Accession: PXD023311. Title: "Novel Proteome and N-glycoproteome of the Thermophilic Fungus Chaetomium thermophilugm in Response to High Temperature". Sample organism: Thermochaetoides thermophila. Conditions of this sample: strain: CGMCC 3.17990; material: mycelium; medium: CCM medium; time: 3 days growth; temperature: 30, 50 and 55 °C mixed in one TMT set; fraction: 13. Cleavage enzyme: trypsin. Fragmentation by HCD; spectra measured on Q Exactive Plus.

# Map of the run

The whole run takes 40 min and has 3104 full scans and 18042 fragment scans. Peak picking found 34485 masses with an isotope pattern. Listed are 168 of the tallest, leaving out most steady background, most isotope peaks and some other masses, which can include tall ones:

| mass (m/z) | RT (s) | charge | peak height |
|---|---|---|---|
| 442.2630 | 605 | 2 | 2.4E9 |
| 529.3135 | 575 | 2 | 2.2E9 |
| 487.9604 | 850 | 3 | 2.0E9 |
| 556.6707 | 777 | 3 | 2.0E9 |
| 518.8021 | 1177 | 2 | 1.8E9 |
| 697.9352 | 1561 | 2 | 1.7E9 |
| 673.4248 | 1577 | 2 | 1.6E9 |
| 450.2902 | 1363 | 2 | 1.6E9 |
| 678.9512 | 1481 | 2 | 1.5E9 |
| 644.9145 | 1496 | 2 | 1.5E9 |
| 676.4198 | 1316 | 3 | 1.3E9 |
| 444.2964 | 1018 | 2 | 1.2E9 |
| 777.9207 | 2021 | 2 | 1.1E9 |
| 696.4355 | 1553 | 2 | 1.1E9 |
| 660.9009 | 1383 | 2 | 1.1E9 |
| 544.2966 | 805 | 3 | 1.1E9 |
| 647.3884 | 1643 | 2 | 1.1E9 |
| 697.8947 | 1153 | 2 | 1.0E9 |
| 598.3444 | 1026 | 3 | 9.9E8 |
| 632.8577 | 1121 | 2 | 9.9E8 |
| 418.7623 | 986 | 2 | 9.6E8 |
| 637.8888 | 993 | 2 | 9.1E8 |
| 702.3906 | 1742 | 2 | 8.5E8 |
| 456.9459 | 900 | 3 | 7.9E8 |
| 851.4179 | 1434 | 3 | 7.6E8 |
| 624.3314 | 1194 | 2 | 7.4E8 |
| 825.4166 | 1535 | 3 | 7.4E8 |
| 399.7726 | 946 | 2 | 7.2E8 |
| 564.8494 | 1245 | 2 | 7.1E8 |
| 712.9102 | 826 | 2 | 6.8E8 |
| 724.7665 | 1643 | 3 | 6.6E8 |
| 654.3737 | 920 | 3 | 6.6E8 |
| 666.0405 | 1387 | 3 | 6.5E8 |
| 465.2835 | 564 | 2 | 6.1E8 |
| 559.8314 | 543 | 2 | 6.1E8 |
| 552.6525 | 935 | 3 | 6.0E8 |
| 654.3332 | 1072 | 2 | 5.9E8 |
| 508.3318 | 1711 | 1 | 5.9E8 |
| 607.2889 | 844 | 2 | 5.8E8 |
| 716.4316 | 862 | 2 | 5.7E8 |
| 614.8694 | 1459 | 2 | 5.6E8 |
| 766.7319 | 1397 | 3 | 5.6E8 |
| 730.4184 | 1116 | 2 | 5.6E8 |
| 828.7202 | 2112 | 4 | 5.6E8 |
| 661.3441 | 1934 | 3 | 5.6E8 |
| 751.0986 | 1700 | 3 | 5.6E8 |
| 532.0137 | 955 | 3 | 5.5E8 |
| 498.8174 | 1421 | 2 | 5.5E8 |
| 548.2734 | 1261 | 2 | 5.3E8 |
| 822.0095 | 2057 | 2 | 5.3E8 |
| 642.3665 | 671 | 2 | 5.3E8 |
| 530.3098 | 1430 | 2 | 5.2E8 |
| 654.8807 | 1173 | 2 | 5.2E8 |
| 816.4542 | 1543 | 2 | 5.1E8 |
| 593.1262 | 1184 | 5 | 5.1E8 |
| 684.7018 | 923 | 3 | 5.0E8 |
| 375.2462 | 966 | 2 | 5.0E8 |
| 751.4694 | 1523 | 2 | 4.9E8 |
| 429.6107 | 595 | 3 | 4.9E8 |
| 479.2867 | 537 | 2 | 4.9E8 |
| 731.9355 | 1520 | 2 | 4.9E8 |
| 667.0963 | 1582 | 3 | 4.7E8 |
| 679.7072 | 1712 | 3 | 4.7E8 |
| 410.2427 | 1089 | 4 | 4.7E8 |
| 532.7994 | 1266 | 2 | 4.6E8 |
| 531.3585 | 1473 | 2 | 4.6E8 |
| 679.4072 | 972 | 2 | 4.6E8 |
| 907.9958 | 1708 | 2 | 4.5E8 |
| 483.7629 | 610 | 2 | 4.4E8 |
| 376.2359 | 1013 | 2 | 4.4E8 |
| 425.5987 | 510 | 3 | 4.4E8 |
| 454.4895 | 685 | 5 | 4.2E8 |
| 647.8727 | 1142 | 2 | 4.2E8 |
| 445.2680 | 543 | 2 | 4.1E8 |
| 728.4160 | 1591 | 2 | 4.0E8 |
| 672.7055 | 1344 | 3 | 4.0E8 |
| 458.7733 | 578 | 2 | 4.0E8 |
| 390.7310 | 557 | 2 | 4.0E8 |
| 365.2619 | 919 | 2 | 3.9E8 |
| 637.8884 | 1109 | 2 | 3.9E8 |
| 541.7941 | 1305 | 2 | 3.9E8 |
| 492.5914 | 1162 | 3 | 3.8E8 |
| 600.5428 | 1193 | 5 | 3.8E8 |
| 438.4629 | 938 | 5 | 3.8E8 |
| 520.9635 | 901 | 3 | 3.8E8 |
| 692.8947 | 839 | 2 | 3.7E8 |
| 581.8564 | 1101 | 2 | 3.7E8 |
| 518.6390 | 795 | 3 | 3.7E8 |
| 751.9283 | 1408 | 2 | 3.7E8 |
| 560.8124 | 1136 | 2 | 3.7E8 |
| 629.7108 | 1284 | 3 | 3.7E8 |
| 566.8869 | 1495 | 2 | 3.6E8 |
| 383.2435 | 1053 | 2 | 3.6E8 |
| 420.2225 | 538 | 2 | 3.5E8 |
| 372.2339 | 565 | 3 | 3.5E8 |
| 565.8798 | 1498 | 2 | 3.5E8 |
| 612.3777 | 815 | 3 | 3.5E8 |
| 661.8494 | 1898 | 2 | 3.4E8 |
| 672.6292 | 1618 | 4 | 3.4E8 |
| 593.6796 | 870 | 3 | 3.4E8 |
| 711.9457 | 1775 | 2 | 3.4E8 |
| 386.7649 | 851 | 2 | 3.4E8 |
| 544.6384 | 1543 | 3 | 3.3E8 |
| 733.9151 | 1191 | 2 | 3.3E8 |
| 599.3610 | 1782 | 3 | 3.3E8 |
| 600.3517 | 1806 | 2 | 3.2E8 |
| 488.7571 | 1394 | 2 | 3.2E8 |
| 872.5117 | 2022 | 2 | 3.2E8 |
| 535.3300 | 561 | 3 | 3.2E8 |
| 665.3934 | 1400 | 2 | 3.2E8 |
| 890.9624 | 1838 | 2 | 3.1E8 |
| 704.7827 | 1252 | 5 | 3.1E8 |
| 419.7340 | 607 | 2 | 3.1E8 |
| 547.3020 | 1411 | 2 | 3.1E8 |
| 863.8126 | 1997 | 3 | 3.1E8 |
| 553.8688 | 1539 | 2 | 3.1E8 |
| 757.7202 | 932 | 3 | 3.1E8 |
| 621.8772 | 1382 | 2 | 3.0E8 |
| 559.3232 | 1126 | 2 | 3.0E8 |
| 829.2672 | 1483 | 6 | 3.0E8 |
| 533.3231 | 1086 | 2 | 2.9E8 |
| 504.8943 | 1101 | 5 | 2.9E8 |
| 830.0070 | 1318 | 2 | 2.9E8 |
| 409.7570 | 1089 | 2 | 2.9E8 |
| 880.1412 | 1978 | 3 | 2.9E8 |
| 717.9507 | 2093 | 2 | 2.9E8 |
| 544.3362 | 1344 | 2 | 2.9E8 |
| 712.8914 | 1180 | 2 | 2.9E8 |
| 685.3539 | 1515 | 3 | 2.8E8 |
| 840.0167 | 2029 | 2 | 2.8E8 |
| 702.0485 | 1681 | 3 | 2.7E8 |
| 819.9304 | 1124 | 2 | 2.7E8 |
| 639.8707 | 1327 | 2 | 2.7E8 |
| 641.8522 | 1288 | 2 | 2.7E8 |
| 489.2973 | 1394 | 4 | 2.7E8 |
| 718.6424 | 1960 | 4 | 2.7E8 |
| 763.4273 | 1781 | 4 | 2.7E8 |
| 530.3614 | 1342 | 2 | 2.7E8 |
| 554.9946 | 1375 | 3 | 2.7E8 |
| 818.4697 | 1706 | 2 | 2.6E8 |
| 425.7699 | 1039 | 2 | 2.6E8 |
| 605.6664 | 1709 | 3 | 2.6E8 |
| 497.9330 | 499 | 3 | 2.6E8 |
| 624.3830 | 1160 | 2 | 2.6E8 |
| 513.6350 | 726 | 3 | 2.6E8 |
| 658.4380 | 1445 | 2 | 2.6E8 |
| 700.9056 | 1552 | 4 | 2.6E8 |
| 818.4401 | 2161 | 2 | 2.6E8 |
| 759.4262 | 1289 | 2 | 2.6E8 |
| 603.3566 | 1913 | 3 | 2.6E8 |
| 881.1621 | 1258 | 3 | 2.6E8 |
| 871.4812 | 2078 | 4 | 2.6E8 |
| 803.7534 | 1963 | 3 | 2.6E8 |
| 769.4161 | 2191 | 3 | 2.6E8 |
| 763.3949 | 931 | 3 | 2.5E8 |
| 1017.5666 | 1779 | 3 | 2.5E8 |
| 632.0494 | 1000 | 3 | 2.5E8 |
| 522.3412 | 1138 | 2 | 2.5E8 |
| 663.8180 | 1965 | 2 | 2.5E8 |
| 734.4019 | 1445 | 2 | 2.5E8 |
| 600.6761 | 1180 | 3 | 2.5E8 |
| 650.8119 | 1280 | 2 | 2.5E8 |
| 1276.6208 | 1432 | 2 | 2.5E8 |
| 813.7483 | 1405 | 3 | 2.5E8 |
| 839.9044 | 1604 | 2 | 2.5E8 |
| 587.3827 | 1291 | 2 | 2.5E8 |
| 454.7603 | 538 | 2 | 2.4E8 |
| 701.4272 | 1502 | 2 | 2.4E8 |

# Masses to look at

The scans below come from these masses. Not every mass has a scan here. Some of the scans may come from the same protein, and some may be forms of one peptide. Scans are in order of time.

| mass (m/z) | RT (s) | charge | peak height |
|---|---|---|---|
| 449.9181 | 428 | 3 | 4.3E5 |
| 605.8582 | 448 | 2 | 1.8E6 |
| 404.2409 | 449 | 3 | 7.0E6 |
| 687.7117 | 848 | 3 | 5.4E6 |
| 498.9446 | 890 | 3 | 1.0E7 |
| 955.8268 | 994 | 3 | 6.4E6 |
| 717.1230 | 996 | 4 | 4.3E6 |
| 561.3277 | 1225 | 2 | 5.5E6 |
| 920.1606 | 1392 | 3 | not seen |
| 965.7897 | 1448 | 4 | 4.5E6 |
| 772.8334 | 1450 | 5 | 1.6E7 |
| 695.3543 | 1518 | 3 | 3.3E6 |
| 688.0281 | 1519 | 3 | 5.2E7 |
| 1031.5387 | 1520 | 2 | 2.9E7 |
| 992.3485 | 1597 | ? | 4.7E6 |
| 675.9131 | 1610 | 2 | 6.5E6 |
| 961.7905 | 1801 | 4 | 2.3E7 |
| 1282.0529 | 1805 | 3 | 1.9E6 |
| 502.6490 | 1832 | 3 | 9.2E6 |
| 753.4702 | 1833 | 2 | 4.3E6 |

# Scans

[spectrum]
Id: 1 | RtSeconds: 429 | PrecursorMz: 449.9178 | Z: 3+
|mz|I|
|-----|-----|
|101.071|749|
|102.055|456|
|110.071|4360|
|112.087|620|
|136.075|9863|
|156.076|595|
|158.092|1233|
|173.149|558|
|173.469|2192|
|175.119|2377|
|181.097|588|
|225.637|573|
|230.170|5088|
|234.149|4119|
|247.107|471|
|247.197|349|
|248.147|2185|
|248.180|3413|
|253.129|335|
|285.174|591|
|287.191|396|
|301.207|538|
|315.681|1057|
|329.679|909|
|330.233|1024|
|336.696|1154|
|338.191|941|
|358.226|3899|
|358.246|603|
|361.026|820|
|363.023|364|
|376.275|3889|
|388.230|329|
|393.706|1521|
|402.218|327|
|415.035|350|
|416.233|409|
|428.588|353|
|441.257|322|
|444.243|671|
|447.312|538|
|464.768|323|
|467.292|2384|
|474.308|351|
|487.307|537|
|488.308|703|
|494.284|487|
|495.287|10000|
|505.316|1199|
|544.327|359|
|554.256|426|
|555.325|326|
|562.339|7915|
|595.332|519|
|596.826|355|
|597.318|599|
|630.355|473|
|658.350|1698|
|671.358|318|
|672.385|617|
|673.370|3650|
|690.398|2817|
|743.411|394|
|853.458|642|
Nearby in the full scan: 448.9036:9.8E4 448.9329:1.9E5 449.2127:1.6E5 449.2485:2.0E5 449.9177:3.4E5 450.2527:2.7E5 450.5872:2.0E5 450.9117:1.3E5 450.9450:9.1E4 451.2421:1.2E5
Shortlist:
  (tmt)-QHYQGEK(tmt), probability 99%
Source protein: F-box domain-containing protein (CTHT_0038520, G0S8L6, Chaetomium thermophilum)
Peak identities:
376.275 → y1
505.316 → y2
562.339 → y3
690.398 → y4
853.458 → y5
358.226 → b1
495.287 → b2
248.147 → b2^2
658.350 → b3
329.679 → b3^2
393.706 → b4^2
487.307 → y2-H2O
544.327 → y3-H2O
672.385 → y4-H2O
673.370 → y4-NH3
336.696 → y4-H2O^2
330.233 → a1
467.292 → a2
630.355 → a3
444.243 → prec-NH3^3
101.071 → immonium Q
102.055 → immonium E
110.071 → immonium H
136.075 → immonium Y
230.170 → tag ion

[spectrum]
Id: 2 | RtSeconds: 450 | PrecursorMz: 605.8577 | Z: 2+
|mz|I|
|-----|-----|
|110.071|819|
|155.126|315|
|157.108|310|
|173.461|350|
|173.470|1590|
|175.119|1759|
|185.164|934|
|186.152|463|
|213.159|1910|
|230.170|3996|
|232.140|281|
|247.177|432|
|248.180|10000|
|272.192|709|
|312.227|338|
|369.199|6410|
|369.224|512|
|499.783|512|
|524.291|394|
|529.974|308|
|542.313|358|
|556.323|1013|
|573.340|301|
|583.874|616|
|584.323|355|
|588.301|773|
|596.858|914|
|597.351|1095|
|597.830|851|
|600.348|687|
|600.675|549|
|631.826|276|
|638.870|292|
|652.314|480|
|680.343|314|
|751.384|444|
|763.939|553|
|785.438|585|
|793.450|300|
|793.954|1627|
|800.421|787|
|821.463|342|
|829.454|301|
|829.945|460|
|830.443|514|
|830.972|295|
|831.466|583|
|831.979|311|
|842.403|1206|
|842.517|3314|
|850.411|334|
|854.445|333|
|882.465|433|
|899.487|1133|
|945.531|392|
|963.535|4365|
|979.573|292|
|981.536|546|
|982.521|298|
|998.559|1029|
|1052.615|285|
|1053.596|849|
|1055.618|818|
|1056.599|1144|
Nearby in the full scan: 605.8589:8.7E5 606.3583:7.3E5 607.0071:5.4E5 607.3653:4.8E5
Shortlist:
  (tmt)-VLVVSDHGR, probability 90%
Source protein: Putative woronin body protein (CTHT_0014000, G0S1L2, Chaetomium thermophilum)
Peak identities:
175.119 → y1
232.140 → y2
369.199 → y3
842.517 → b6
979.573 → b7
157.108 → y1-H2O
652.314 → y6-H2O
751.384 → y7-H2O
596.858 → prec-H2O^2
597.351 → prec-NH3^2
312.227 → LVV internal
110.071 → immonium H
230.170 → tag ion

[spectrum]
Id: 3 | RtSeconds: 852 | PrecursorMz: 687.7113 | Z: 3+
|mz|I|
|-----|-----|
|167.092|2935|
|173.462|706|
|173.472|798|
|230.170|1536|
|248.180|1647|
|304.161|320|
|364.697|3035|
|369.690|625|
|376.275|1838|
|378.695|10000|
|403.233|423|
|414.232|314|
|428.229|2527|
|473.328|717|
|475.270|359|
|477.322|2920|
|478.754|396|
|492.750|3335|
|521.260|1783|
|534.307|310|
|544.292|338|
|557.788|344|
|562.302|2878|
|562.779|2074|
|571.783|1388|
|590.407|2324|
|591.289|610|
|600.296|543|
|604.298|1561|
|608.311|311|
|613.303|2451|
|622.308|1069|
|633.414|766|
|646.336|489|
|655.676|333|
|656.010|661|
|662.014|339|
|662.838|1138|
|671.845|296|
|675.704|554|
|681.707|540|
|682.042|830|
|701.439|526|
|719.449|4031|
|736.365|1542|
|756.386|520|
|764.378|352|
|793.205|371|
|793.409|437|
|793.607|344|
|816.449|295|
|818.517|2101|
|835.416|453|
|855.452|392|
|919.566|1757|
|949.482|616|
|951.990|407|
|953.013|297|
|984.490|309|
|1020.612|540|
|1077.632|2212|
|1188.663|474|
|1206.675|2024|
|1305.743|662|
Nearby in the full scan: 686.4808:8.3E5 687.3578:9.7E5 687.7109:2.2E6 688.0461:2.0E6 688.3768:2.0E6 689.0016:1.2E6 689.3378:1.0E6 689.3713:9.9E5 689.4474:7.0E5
Shortlist:
  (tmt)-ASSSH(cam)VEGTTVELTK(tmt), probability 90%
Source protein: Putative woronin body protein (CTHT_0014000, G0S1L2, Chaetomium thermophilum)
Peak identities:
376.275 → y1
477.322 → y2
590.407 → y3
719.449 → y4
818.517 → y5
919.566 → y6
1020.612 → y7
1077.632 → y8
1206.675 → y9
1305.743 → y10
475.270 → b3
562.302 → b4
756.386 → b5
378.695 → b5^2
855.452 → b6
428.229 → b6^2
984.490 → b7
492.750 → b7^2
521.260 → b8^2
571.783 → b9^2
622.308 → b10^2
671.845 → b11^2
736.365 → b12^2
701.439 → y4-H2O
1188.663 → y9-H2O
544.292 → b4-H2O
369.690 → b5-H2O^2
562.779 → b9-H2O^2
613.303 → b10-H2O^2
662.838 → b11-H2O^2
534.307 → a4
681.707 → prec-H2O^3
682.042 → prec-NH3^3
230.170 → tag ion

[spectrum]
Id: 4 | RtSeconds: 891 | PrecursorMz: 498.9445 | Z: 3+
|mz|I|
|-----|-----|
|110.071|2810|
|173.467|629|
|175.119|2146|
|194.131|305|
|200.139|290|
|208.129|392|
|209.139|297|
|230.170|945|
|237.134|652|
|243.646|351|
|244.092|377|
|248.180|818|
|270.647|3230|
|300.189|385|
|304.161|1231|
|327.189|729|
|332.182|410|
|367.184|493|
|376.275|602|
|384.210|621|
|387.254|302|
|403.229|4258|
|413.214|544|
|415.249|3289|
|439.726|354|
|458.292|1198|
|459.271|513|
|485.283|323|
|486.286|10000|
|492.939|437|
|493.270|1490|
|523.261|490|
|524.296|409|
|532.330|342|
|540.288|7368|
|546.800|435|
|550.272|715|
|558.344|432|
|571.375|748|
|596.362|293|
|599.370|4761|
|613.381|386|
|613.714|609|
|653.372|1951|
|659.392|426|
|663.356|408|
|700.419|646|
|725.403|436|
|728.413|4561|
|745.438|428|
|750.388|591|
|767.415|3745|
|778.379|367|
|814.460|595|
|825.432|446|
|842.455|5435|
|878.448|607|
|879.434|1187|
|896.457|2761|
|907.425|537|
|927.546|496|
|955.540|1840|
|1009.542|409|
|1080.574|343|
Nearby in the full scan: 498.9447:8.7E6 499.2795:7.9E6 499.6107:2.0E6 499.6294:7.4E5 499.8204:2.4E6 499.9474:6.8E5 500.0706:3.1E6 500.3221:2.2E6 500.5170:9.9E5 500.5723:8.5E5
Shortlist:
  (tmt)-GQALENLHVER, probability 99%
Source protein: KH RNA-binding domain-containing protein (CTHT_0029580, G0S8E3, Chaetomium thermophilum)
Peak identities:
175.119 → y1
304.161 → y2
403.229 → y3
540.288 → y4
270.647 → y4^2
653.372 → y5
327.189 → y5^2
767.415 → y6
384.210 → y6^2
896.457 → y7
1009.542 → y8
1080.574 → y9
415.249 → b2
486.286 → b3
599.370 → b4
728.413 → b5
842.455 → b6
955.540 → b7
546.800 → b8^2
523.261 → y4-NH3
750.388 → y6-NH3
878.448 → y7-H2O
879.434 → y7-NH3
439.726 → y7-H2O^2
825.432 → b6-NH3
387.254 → a2
458.292 → a3
571.375 → a4
700.419 → a5
814.460 → a6
927.546 → a7
492.939 → prec-H2O^3
493.270 → prec-NH3^3
209.139 → HV-CO internal
237.134 → HV internal
244.092 → EN internal
110.071 → immonium H
230.170 → tag ion

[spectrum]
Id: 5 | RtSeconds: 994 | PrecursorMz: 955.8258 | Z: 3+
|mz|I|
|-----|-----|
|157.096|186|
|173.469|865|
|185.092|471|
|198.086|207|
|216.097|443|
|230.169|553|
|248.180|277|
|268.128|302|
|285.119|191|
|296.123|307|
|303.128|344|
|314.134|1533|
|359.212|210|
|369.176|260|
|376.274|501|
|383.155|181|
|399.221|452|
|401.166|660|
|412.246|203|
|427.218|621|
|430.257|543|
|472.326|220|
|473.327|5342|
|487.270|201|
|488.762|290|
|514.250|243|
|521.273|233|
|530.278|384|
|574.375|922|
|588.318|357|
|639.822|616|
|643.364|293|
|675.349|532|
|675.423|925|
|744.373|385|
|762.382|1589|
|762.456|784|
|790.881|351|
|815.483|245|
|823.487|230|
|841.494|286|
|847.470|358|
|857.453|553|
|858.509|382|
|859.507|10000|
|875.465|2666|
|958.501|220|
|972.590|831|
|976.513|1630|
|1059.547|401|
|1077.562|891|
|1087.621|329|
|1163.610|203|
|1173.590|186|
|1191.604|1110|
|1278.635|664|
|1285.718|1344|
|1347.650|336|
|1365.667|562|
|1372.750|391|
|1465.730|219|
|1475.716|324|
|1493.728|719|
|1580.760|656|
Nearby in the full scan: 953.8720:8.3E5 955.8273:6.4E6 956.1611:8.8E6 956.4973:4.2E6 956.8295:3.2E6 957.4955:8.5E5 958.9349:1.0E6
Shortlist:
  (tmt)-EQTSSITTNSSQSPTDLPSTTPK(tmt), probability 99%
Source protein: DUF1776-domain-containing protein (CTHT_0059220, G0SD76, Chaetomium thermophilum)
Peak identities:
376.274 → y1
473.327 → y2
574.375 → y3
675.423 → y4
762.456 → y5
859.507 → y6
430.257 → y6^2
972.590 → y7
1087.621 → y8
1285.718 → y10
643.364 → y10^2
1372.750 → y11
359.212 → b1
487.270 → b2
588.318 → b3
675.349 → b4
762.382 → b5
875.465 → b6
976.513 → b7
1077.562 → b8
1191.604 → b9
1278.635 → b10
1365.667 → b11
1493.728 → b12
1580.760 → b13
841.494 → y6-H2O
744.373 → b5-H2O
857.453 → b6-H2O
958.501 → b7-H2O
1059.547 → b8-H2O
1173.590 → b9-H2O
1347.650 → b11-H2O
1475.716 → b12-H2O
847.470 → a6
1163.610 → a9
1465.730 → a12
157.096 → SP-CO internal
185.092 → SP internal
198.086 → TN-H2O internal
216.097 → TN internal
285.119 → TNS-H2O internal
296.123 → PTD-H2O internal
303.128 → TNS internal
314.134 → PTD internal
399.221 → LPST internal
401.166 → SPTD internal
427.218 → PTDL internal
230.169 → tag ion

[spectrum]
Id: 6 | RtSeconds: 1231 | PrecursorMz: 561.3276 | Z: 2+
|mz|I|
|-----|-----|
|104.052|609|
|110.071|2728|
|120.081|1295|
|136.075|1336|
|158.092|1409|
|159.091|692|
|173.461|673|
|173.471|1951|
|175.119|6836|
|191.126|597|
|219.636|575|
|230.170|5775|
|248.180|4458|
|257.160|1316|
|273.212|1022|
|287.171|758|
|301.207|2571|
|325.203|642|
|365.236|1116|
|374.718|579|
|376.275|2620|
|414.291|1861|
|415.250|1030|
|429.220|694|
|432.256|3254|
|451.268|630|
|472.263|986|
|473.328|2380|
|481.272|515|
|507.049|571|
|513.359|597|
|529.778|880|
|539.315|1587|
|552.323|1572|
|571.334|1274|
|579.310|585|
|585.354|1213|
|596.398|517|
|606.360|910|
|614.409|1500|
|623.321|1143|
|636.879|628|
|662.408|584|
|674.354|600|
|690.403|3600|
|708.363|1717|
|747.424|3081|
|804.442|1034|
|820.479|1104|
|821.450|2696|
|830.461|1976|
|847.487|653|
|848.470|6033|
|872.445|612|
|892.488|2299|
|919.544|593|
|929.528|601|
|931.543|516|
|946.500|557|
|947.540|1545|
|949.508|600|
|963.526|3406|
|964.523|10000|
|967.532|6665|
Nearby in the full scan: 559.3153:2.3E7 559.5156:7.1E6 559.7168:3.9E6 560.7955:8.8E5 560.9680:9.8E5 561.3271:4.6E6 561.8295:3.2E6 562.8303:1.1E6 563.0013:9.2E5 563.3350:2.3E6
Shortlist:
  (tmt)-ALFEGTVR, probability 99%
Source protein: Endoplasmic reticulum-Golgi intermediate compartment protein (CTHT_0054620, G0SBS5, Chaetomium thermophilum)
Peak identities:
175.119 → y1
432.256 → y4
708.363 → y6
821.450 → y7
301.207 → b1
414.291 → b2
690.403 → b4
747.424 → b5
848.470 → b6
947.540 → b7
158.092 → y1-NH3
257.160 → y2-NH3
830.461 → b6-H2O
929.528 → b7-H2O
273.212 → a1
662.408 → a4
820.479 → a6
919.544 → a7
552.323 → prec-H2O^2
120.081 → immonium F
230.170 → tag ion

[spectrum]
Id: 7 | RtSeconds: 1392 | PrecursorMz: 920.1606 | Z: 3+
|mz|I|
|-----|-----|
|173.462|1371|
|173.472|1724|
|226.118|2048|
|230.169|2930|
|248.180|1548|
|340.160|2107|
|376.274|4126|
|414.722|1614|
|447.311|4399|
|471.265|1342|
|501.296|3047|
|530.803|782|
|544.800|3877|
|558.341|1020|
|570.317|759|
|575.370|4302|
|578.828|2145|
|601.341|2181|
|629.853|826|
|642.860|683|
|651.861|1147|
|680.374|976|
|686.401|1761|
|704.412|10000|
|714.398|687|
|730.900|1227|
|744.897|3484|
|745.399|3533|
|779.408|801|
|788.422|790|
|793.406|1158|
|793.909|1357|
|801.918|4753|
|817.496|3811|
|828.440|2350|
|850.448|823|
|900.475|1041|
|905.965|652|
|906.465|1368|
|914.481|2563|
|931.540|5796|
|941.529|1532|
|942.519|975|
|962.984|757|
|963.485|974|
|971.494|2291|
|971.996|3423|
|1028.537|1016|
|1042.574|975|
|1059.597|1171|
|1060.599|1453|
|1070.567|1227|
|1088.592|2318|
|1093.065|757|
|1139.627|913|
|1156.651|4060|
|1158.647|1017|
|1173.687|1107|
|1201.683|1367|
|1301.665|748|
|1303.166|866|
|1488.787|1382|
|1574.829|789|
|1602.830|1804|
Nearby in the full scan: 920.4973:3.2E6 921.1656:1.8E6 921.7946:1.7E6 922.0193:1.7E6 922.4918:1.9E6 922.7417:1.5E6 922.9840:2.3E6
Shortlist:
  (tmt)-RDPTEIFITGENPQNIEQAK(tmt), probability 99%
Source protein: KH RNA-binding domain-containing protein (CTHT_0029580, G0S8E3, Chaetomium thermophilum)
Peak identities:
376.274 → y1
447.311 → y2
575.370 → y3
704.412 → y4
817.496 → y5
931.540 → y6
1059.597 → y7
1156.651 → y8
578.828 → y8^2
779.408 → y12^2
501.296 → b2
828.440 → b5
414.722 → b5^2
941.529 → b6
471.265 → b6^2
1088.592 → b7
544.800 → b7^2
1201.683 → b8
601.341 → b8^2
651.861 → b9^2
680.374 → b10^2
1488.787 → b11
744.897 → b11^2
1602.830 → b12
801.918 → b12^2
850.448 → b13^2
914.481 → b14^2
971.494 → b15^2
558.341 → y3-NH3
686.401 → y4-H2O
1042.574 → y7-NH3
1139.627 → y8-NH3
570.317 → y8-NH3^2
900.475 → y14-H2O^2
642.860 → b9-H2O^2
793.406 → b12-NH3^2
905.965 → b14-NH3^2
962.984 → b15-NH3^2
1060.599 → a7
1173.687 → a8
1574.829 → a12
226.118 → PQ internal
340.160 → NPQ internal
230.169 → tag ion
745.399 → b11^2+i
793.909 → b12-NH3^2+i
906.465 → b14-NH3^2+i
963.485 → b15-NH3^2+i
971.996 → b15^2+i

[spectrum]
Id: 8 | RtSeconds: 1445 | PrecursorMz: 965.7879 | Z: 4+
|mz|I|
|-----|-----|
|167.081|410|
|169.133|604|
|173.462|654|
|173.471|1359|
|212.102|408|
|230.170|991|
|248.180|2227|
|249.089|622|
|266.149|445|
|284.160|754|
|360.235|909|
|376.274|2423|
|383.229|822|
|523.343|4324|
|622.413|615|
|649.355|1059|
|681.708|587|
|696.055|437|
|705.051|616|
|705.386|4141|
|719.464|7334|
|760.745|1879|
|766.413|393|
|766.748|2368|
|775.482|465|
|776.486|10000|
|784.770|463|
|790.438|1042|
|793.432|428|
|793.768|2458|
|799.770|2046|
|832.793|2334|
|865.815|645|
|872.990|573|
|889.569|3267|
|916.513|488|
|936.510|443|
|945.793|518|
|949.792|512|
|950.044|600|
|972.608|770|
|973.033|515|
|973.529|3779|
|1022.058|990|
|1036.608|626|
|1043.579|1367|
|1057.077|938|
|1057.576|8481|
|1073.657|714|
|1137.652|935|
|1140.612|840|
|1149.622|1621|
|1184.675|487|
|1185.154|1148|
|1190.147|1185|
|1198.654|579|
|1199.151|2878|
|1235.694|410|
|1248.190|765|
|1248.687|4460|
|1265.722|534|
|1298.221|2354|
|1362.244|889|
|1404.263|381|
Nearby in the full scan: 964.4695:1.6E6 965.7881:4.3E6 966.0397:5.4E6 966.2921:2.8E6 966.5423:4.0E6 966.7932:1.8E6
Shortlist:
  (tmt)-TK(tmt)QLHEESSFVSNPAPSVVVQTM(ox)LGPVFK(tmt), probability 99%
Source protein: Putative woronin body protein (CTHT_0014000, G0S1L2, Chaetomium thermophilum)
Peak identities:
376.274 → y1
523.343 → y2
622.413 → y3
719.464 → y4
360.235 → y4^2
776.486 → y5
889.569 → y6
1036.608 → y7
1137.652 → y8
1265.722 → y9
872.990 → b11^2
916.513 → b12^2
973.529 → b13^2
649.355 → b13^3
1022.058 → b14^2
681.708 → b14^3
1057.576 → b15^2
705.386 → b15^3
1149.622 → b17^2
766.748 → b17^3
1199.151 → b18^2
799.770 → b18^3
1248.687 → b19^2
832.793 → b19^3
1298.221 → b20^2
865.815 → b20^3
1362.244 → b21^2
972.608 → y7-CH4SO
1073.657 → y8-CH4SO
1140.612 → b17-H2O^2
1190.147 → b18-H2O^2
1404.263 → b22-NH3^2
949.792 → prec-CH4SO^4
212.102 → NP internal
266.149 → PAP internal
284.160 → PSV internal
383.229 → PSVV internal
230.170 → tag ion
950.044 → prec-CH4SO^4+i

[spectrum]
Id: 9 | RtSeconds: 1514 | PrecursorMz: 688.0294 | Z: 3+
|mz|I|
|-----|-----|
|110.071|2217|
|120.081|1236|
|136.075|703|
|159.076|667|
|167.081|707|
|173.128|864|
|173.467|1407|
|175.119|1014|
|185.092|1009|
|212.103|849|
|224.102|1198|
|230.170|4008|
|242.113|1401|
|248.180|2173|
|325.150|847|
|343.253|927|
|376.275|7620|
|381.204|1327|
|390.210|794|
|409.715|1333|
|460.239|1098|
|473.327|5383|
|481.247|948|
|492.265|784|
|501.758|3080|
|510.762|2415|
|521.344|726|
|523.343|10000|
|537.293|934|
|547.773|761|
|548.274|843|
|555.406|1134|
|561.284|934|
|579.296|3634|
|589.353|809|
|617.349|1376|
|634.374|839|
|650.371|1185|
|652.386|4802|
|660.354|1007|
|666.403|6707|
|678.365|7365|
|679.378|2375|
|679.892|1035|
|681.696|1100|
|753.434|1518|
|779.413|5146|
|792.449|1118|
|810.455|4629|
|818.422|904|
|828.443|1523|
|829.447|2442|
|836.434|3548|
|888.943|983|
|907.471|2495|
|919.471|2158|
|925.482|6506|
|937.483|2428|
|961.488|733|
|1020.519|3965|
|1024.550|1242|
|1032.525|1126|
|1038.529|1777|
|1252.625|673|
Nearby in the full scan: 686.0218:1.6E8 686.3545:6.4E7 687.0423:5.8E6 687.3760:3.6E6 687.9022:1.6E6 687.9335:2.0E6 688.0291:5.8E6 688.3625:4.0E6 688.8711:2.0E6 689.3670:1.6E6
Shortlist:
  (tmt)-DFSVTGTTVDGTEFK(tmt), probability 99%
Source protein: Putative woronin body protein (CTHT_0014000, G0S1L2, Chaetomium thermophilum)
Peak identities:
376.275 → y1
523.343 → y2
652.386 → y3
753.434 → y4
810.455 → y5
925.482 → y6
1024.550 → y7
492.265 → b2
579.296 → b3
678.365 → b4
779.413 → b5
836.434 → b6
937.483 → b7
1038.529 → b8
1252.625 → b10
634.374 → y3-H2O
792.449 → y5-H2O
907.471 → y6-H2O
561.284 → b3-H2O
660.354 → b4-H2O
818.422 → b6-H2O
919.471 → b7-H2O
1020.519 → b8-H2O
650.371 → a4
159.076 → TG internal
120.081 → immonium F
230.170 → tag ion

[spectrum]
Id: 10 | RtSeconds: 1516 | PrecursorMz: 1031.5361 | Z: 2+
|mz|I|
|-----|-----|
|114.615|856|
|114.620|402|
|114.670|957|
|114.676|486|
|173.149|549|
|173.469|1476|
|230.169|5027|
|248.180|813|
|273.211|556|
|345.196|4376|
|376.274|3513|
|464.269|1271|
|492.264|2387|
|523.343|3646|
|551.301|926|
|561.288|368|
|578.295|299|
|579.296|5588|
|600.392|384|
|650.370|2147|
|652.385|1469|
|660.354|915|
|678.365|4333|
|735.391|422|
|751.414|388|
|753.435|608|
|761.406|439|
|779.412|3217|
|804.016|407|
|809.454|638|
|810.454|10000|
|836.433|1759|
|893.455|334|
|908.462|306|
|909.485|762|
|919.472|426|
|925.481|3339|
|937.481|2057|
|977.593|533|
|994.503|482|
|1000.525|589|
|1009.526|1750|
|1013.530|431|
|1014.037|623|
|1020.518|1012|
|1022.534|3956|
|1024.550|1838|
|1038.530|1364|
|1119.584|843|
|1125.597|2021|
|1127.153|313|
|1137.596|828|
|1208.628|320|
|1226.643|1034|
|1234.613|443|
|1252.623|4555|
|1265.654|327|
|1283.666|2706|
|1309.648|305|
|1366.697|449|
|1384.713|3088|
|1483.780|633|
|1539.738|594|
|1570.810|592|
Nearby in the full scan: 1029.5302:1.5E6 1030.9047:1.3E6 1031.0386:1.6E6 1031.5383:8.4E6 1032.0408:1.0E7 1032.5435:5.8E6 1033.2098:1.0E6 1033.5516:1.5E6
The same neutral mass as scan 9, in a different charge state and at about the same time. Recurring here: scan 9's b10, y1, y2, y3, y4, y5, y6 and y7.
Shortlist:
  (tmt)-DFSVTGTTVDGTEFK(tmt), probability 99%
Source protein: Putative woronin body protein (CTHT_0014000, G0S1L2, Chaetomium thermophilum)
Peak identities:
376.274 → y1
523.343 → y2
652.385 → y3
753.435 → y4
810.454 → y5
925.481 → y6
1024.550 → y7
1125.597 → y8
1226.643 → y9
1283.666 → y10
1384.713 → y11
1483.780 → y12
1570.810 → y13
345.196 → b1
492.264 → b2
579.296 → b3
678.365 → b4
779.412 → b5
836.433 → b6
937.481 → b7
1038.530 → b8
1137.596 → b9
1252.623 → b10
1309.648 → b11
1539.738 → b13
908.462 → y6-NH3
1208.628 → y9-H2O
1265.654 → y10-H2O
1366.697 → y11-H2O
561.288 → b3-H2O
660.354 → b4-H2O
761.406 → b5-H2O
919.472 → b7-H2O
1020.518 → b8-H2O
1119.584 → b9-H2O
1234.613 → b10-H2O
464.269 → a2
551.301 → a3
650.370 → a4
751.414 → a5
909.485 → a7
1022.534 → prec-H2O^2
230.169 → tag ion

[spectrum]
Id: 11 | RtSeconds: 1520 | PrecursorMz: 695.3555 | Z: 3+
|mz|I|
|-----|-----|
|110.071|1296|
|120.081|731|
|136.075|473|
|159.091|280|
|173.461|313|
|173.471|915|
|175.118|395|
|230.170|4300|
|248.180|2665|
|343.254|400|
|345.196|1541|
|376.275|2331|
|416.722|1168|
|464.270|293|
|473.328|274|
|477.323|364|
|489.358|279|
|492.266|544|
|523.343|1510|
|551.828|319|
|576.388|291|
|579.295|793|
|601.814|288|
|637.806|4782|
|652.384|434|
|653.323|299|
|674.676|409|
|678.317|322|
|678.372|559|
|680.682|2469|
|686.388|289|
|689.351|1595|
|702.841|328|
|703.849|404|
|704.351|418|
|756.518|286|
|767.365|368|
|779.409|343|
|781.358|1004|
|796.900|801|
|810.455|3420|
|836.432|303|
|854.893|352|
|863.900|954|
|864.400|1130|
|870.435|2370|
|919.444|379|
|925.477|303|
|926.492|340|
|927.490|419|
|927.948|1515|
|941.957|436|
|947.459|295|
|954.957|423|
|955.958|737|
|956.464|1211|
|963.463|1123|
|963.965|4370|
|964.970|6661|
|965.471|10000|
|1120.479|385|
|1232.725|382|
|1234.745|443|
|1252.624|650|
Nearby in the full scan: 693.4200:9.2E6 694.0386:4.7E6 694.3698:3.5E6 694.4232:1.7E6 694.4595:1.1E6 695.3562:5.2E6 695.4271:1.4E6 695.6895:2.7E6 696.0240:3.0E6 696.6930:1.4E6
Compared with scan 9, this peptide measures about 21.98 Da heavier. Shared peaks include that scan's b2, b3, b5, b6, y1, y2, y3 and y5. Shifted by that mass: scan 9's y6 to 947.459.
Shortlist:
  (tmt)-DFSVTGTTVDGTEFK(tmt), carrying a sodium ion in place of a proton (+21.982 Da) at an undetermined site, probability 90%
Source protein: Putative woronin body protein (CTHT_0014000, G0S1L2, Chaetomium thermophilum)
Peak identities:
376.275 → y1
523.343 → y2
652.384 → y3
810.455 → y5
947.459 → y6
653.323 → y10^2
703.849 → y11^2
796.900 → y13^2
870.435 → y14^2
345.196 → b1
492.266 → b2
579.295 → b3
779.409 → b5
836.432 → b6
464.270 → a2
689.351 → prec-H2O^3
120.081 → immonium F
230.170 → tag ion
704.351 → y11^2+i

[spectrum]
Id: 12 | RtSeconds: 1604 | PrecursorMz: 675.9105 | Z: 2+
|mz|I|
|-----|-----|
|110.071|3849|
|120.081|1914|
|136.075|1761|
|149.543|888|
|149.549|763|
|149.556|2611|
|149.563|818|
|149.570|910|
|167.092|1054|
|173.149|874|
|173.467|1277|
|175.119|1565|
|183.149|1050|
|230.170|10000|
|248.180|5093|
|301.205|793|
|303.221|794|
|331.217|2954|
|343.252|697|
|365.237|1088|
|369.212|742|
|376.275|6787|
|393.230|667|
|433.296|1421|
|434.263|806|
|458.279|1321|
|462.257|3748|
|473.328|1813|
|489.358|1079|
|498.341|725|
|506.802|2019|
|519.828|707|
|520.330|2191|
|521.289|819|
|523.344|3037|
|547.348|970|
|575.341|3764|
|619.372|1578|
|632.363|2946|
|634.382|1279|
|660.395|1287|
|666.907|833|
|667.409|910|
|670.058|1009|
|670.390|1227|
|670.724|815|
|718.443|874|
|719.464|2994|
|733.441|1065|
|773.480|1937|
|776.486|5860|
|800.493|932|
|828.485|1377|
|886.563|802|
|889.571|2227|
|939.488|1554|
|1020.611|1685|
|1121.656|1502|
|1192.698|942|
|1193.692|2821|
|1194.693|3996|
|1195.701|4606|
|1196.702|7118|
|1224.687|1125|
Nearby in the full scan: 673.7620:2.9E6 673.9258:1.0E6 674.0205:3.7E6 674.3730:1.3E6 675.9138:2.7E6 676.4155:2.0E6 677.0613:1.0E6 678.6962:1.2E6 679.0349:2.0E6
Relative to scan 8, this peptide measures about 2509.32 Da lighter. Shared peaks include that scan's y1, y2, y4, y5 and y6.
Shortlist:
  (tmt)-TMLGPVFK(tmt), probability 99%
Source protein: Putative woronin body protein (CTHT_0014000, G0S1L2, Chaetomium thermophilum)
Peak identities:
376.275 → y1
523.344 → y2
719.464 → y4
776.486 → y5
889.571 → y6
1020.611 → y7
331.217 → b1
462.257 → b2
575.341 → b3
632.363 → b4
828.485 → b6
303.221 → a1
434.263 → a2
547.348 → a3
800.493 → a6
666.907 → prec-H2O^2
120.081 → immonium F
230.170 → tag ion
667.409 → prec-H2O^2+i

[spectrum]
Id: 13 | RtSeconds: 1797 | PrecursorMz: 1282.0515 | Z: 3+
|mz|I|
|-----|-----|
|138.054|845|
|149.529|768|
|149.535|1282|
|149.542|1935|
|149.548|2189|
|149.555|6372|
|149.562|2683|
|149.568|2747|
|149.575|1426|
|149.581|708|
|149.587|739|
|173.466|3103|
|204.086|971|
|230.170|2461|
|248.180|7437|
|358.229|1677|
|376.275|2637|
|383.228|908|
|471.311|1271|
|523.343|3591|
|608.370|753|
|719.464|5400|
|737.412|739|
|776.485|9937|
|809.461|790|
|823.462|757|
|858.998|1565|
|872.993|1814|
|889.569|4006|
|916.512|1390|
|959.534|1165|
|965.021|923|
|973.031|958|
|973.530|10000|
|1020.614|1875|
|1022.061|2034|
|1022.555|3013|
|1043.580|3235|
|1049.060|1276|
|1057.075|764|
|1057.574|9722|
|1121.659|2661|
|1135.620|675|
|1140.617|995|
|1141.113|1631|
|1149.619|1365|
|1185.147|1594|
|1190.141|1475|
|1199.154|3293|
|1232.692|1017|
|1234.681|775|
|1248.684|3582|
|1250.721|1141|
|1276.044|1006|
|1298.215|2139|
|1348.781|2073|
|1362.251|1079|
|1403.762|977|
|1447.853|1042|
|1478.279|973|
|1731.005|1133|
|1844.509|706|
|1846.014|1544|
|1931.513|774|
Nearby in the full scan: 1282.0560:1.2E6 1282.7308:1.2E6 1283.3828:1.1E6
Compared with scan 8, this peptide measures about 15.99 Da lighter. The peaks in common include scan 8's b19^2, b20^2, b21^2, y1, y2, y4, y5 and y6. Shifted by that mass: that scan's y7 to 1020.614, y8 to 1121.659.
Shortlist:
  (tmt)-TK(tmt)QLHEESSFVSNPAPSVVVQTMLGPVFK(tmt), probability 99%
Source protein: Putative woronin body protein (CTHT_0014000, G0S1L2, Chaetomium thermophilum)
Peak identities:
376.275 → y1
523.343 → y2
719.464 → y4
776.485 → y5
889.569 → y6
1020.614 → y7
1121.659 → y8
1348.781 → y10
1447.853 → y11
1731.005 → y14
823.462 → b10^2
872.993 → b11^2
916.512 → b12^2
973.530 → b13^2
1022.061 → b14^2
1057.574 → b15^2
1149.619 → b17^2
1199.154 → b18^2
1248.684 → b19^2
1298.215 → b20^2
1362.251 → b21^2
1478.279 → b23^2
1232.692 → y9-NH3
965.021 → b13-NH3^2
1049.060 → b15-NH3^2
1140.617 → b17-H2O^2
1141.113 → b17-NH3^2
1190.141 → b18-H2O^2
1403.762 → b22-H2O^2
1276.044 → prec-H2O^3
383.228 → PSVV internal
230.170 → tag ion
1022.555 → b14^2+i

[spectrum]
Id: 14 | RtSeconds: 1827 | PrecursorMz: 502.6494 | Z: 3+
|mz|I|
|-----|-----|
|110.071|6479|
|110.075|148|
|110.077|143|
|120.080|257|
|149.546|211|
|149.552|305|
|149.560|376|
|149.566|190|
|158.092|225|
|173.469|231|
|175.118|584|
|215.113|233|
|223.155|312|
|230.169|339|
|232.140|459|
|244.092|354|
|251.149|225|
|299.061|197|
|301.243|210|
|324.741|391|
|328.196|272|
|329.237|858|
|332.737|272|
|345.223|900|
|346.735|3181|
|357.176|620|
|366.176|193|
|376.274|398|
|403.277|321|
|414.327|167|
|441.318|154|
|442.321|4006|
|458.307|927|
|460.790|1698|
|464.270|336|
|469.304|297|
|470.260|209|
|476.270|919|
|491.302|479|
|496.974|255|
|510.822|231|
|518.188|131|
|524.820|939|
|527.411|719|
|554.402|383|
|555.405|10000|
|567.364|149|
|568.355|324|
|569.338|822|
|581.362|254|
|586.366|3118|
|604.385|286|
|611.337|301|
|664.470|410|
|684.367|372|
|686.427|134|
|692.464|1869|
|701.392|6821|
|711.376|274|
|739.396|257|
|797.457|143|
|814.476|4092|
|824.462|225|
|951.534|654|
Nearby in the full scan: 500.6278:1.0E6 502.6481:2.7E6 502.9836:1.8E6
Shortlist:
  (tmt)-VLIHIDQLLGR, probability 99%
Source protein: KH RNA-binding domain-containing protein (CTHT_0029580, G0S8E3, Chaetomium thermophilum)
Peak identities:
175.118 → y1
232.140 → y2
345.223 → y3
458.307 → y4
586.366 → y5
701.392 → y6
814.476 → y7
951.534 → y8
476.270 → y8^2
329.237 → b1
442.321 → b2
555.405 → b3
692.464 → b4
346.735 → b4^2
403.277 → b5^2
460.790 → b6^2
524.820 → b7^2
581.362 → b8^2
158.092 → y1-NH3
215.113 → y2-NH3
328.196 → y3-NH3
569.338 → y5-NH3
684.367 → y6-NH3
301.243 → a1
414.327 → a2
527.411 → a3
664.470 → a4
496.974 → prec-NH3^3
223.155 → IH-CO internal
244.092 → DQ internal
251.149 → IH internal
357.176 → IDQ internal
366.176 → HID internal
470.260 → IDQL internal
110.071 → immonium H
230.169 → tag ion

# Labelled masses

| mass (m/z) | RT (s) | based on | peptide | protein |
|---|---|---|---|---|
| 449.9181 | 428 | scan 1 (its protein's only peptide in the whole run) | (tmt)-QHYQGEK(tmt) | F-box domain-containing protein (G0S8L6) (rests on one peptide) |
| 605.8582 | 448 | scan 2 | (tmt)-VLVVSDHGR | Putative woronin body protein (G0S1L2) |
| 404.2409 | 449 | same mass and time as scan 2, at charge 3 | (tmt)-VLVVSDHGR | Putative woronin body protein (G0S1L2) |
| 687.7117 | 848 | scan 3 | (tmt)-ASSSH(cam)VEGTTVELTK(tmt) | Putative woronin body protein (G0S1L2) |
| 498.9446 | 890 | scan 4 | (tmt)-GQALENLHVER | KH RNA-binding domain-containing protein (G0S8E3) |
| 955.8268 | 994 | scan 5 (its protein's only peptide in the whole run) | (tmt)-EQTSSITTNSSQSPTDLPSTTPK(tmt) | DUF1776-domain-containing protein (G0SD76) (rests on one peptide) |
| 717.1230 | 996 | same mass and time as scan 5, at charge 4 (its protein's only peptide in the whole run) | (tmt)-EQTSSITTNSSQSPTDLPSTTPK(tmt) | DUF1776-domain-containing protein (G0SD76) (rests on one peptide) |
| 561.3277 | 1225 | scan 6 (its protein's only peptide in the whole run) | (tmt)-ALFEGTVR | Endoplasmic reticulum-Golgi intermediate compartment protein (G0SBS5) (rests on one peptide) |
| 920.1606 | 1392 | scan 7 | (tmt)-RDPTEIFITGENPQNIEQAK(tmt) | KH RNA-binding domain-containing protein (G0S8E3) |
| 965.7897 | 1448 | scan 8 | (tmt)-TK(tmt)QLHEESSFVSNPAPSVVVQTM(ox)LGPVFK(tmt) | Putative woronin body protein (G0S1L2) |
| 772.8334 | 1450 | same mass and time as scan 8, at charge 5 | (tmt)-TK(tmt)QLHEESSFVSNPAPSVVVQTM(ox)LGPVFK(tmt) | Putative woronin body protein (G0S1L2) |
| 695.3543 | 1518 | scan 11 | (tmt)-DFSVTGTTVDGTEFK(tmt) plus a sodium ion in place of a proton (+21.982 Da), site not determined | Putative woronin body protein (G0S1L2) |
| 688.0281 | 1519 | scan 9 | (tmt)-DFSVTGTTVDGTEFK(tmt) | Putative woronin body protein (G0S1L2) |
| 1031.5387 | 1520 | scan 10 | (tmt)-DFSVTGTTVDGTEFK(tmt) | Putative woronin body protein (G0S1L2) |
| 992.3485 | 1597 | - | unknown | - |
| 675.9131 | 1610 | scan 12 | (tmt)-TMLGPVFK(tmt) | Putative woronin body protein (G0S1L2) |
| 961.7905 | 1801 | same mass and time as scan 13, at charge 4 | (tmt)-TK(tmt)QLHEESSFVSNPAPSVVVQTMLGPVFK(tmt) | Putative woronin body protein (G0S1L2) |
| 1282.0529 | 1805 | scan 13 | (tmt)-TK(tmt)QLHEESSFVSNPAPSVVVQTMLGPVFK(tmt) | Putative woronin body protein (G0S1L2) |
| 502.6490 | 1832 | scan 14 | (tmt)-VLIHIDQLLGR | KH RNA-binding domain-containing protein (G0S8E3) |
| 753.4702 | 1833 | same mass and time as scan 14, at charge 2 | (tmt)-VLIHIDQLLGR | KH RNA-binding domain-containing protein (G0S8E3) |

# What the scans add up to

- Scans 2, 3, 8, 9, 10, 11, 12 and 13: 5 peptides of Putative woronin body protein (CTHT_0014000, G0S1L2, Chaetomium thermophilum). These scans cover residues 220-234, 240-254, 426-454 and 505-513 of its 527 residues.
- Scans 4, 7 and 14: 3 peptides of KH RNA-binding domain-containing protein (CTHT_0029580, G0S8E3, Chaetomium thermophilum). These scans cover residues 253-263, 317-336 and 396-406 of its 983 residues.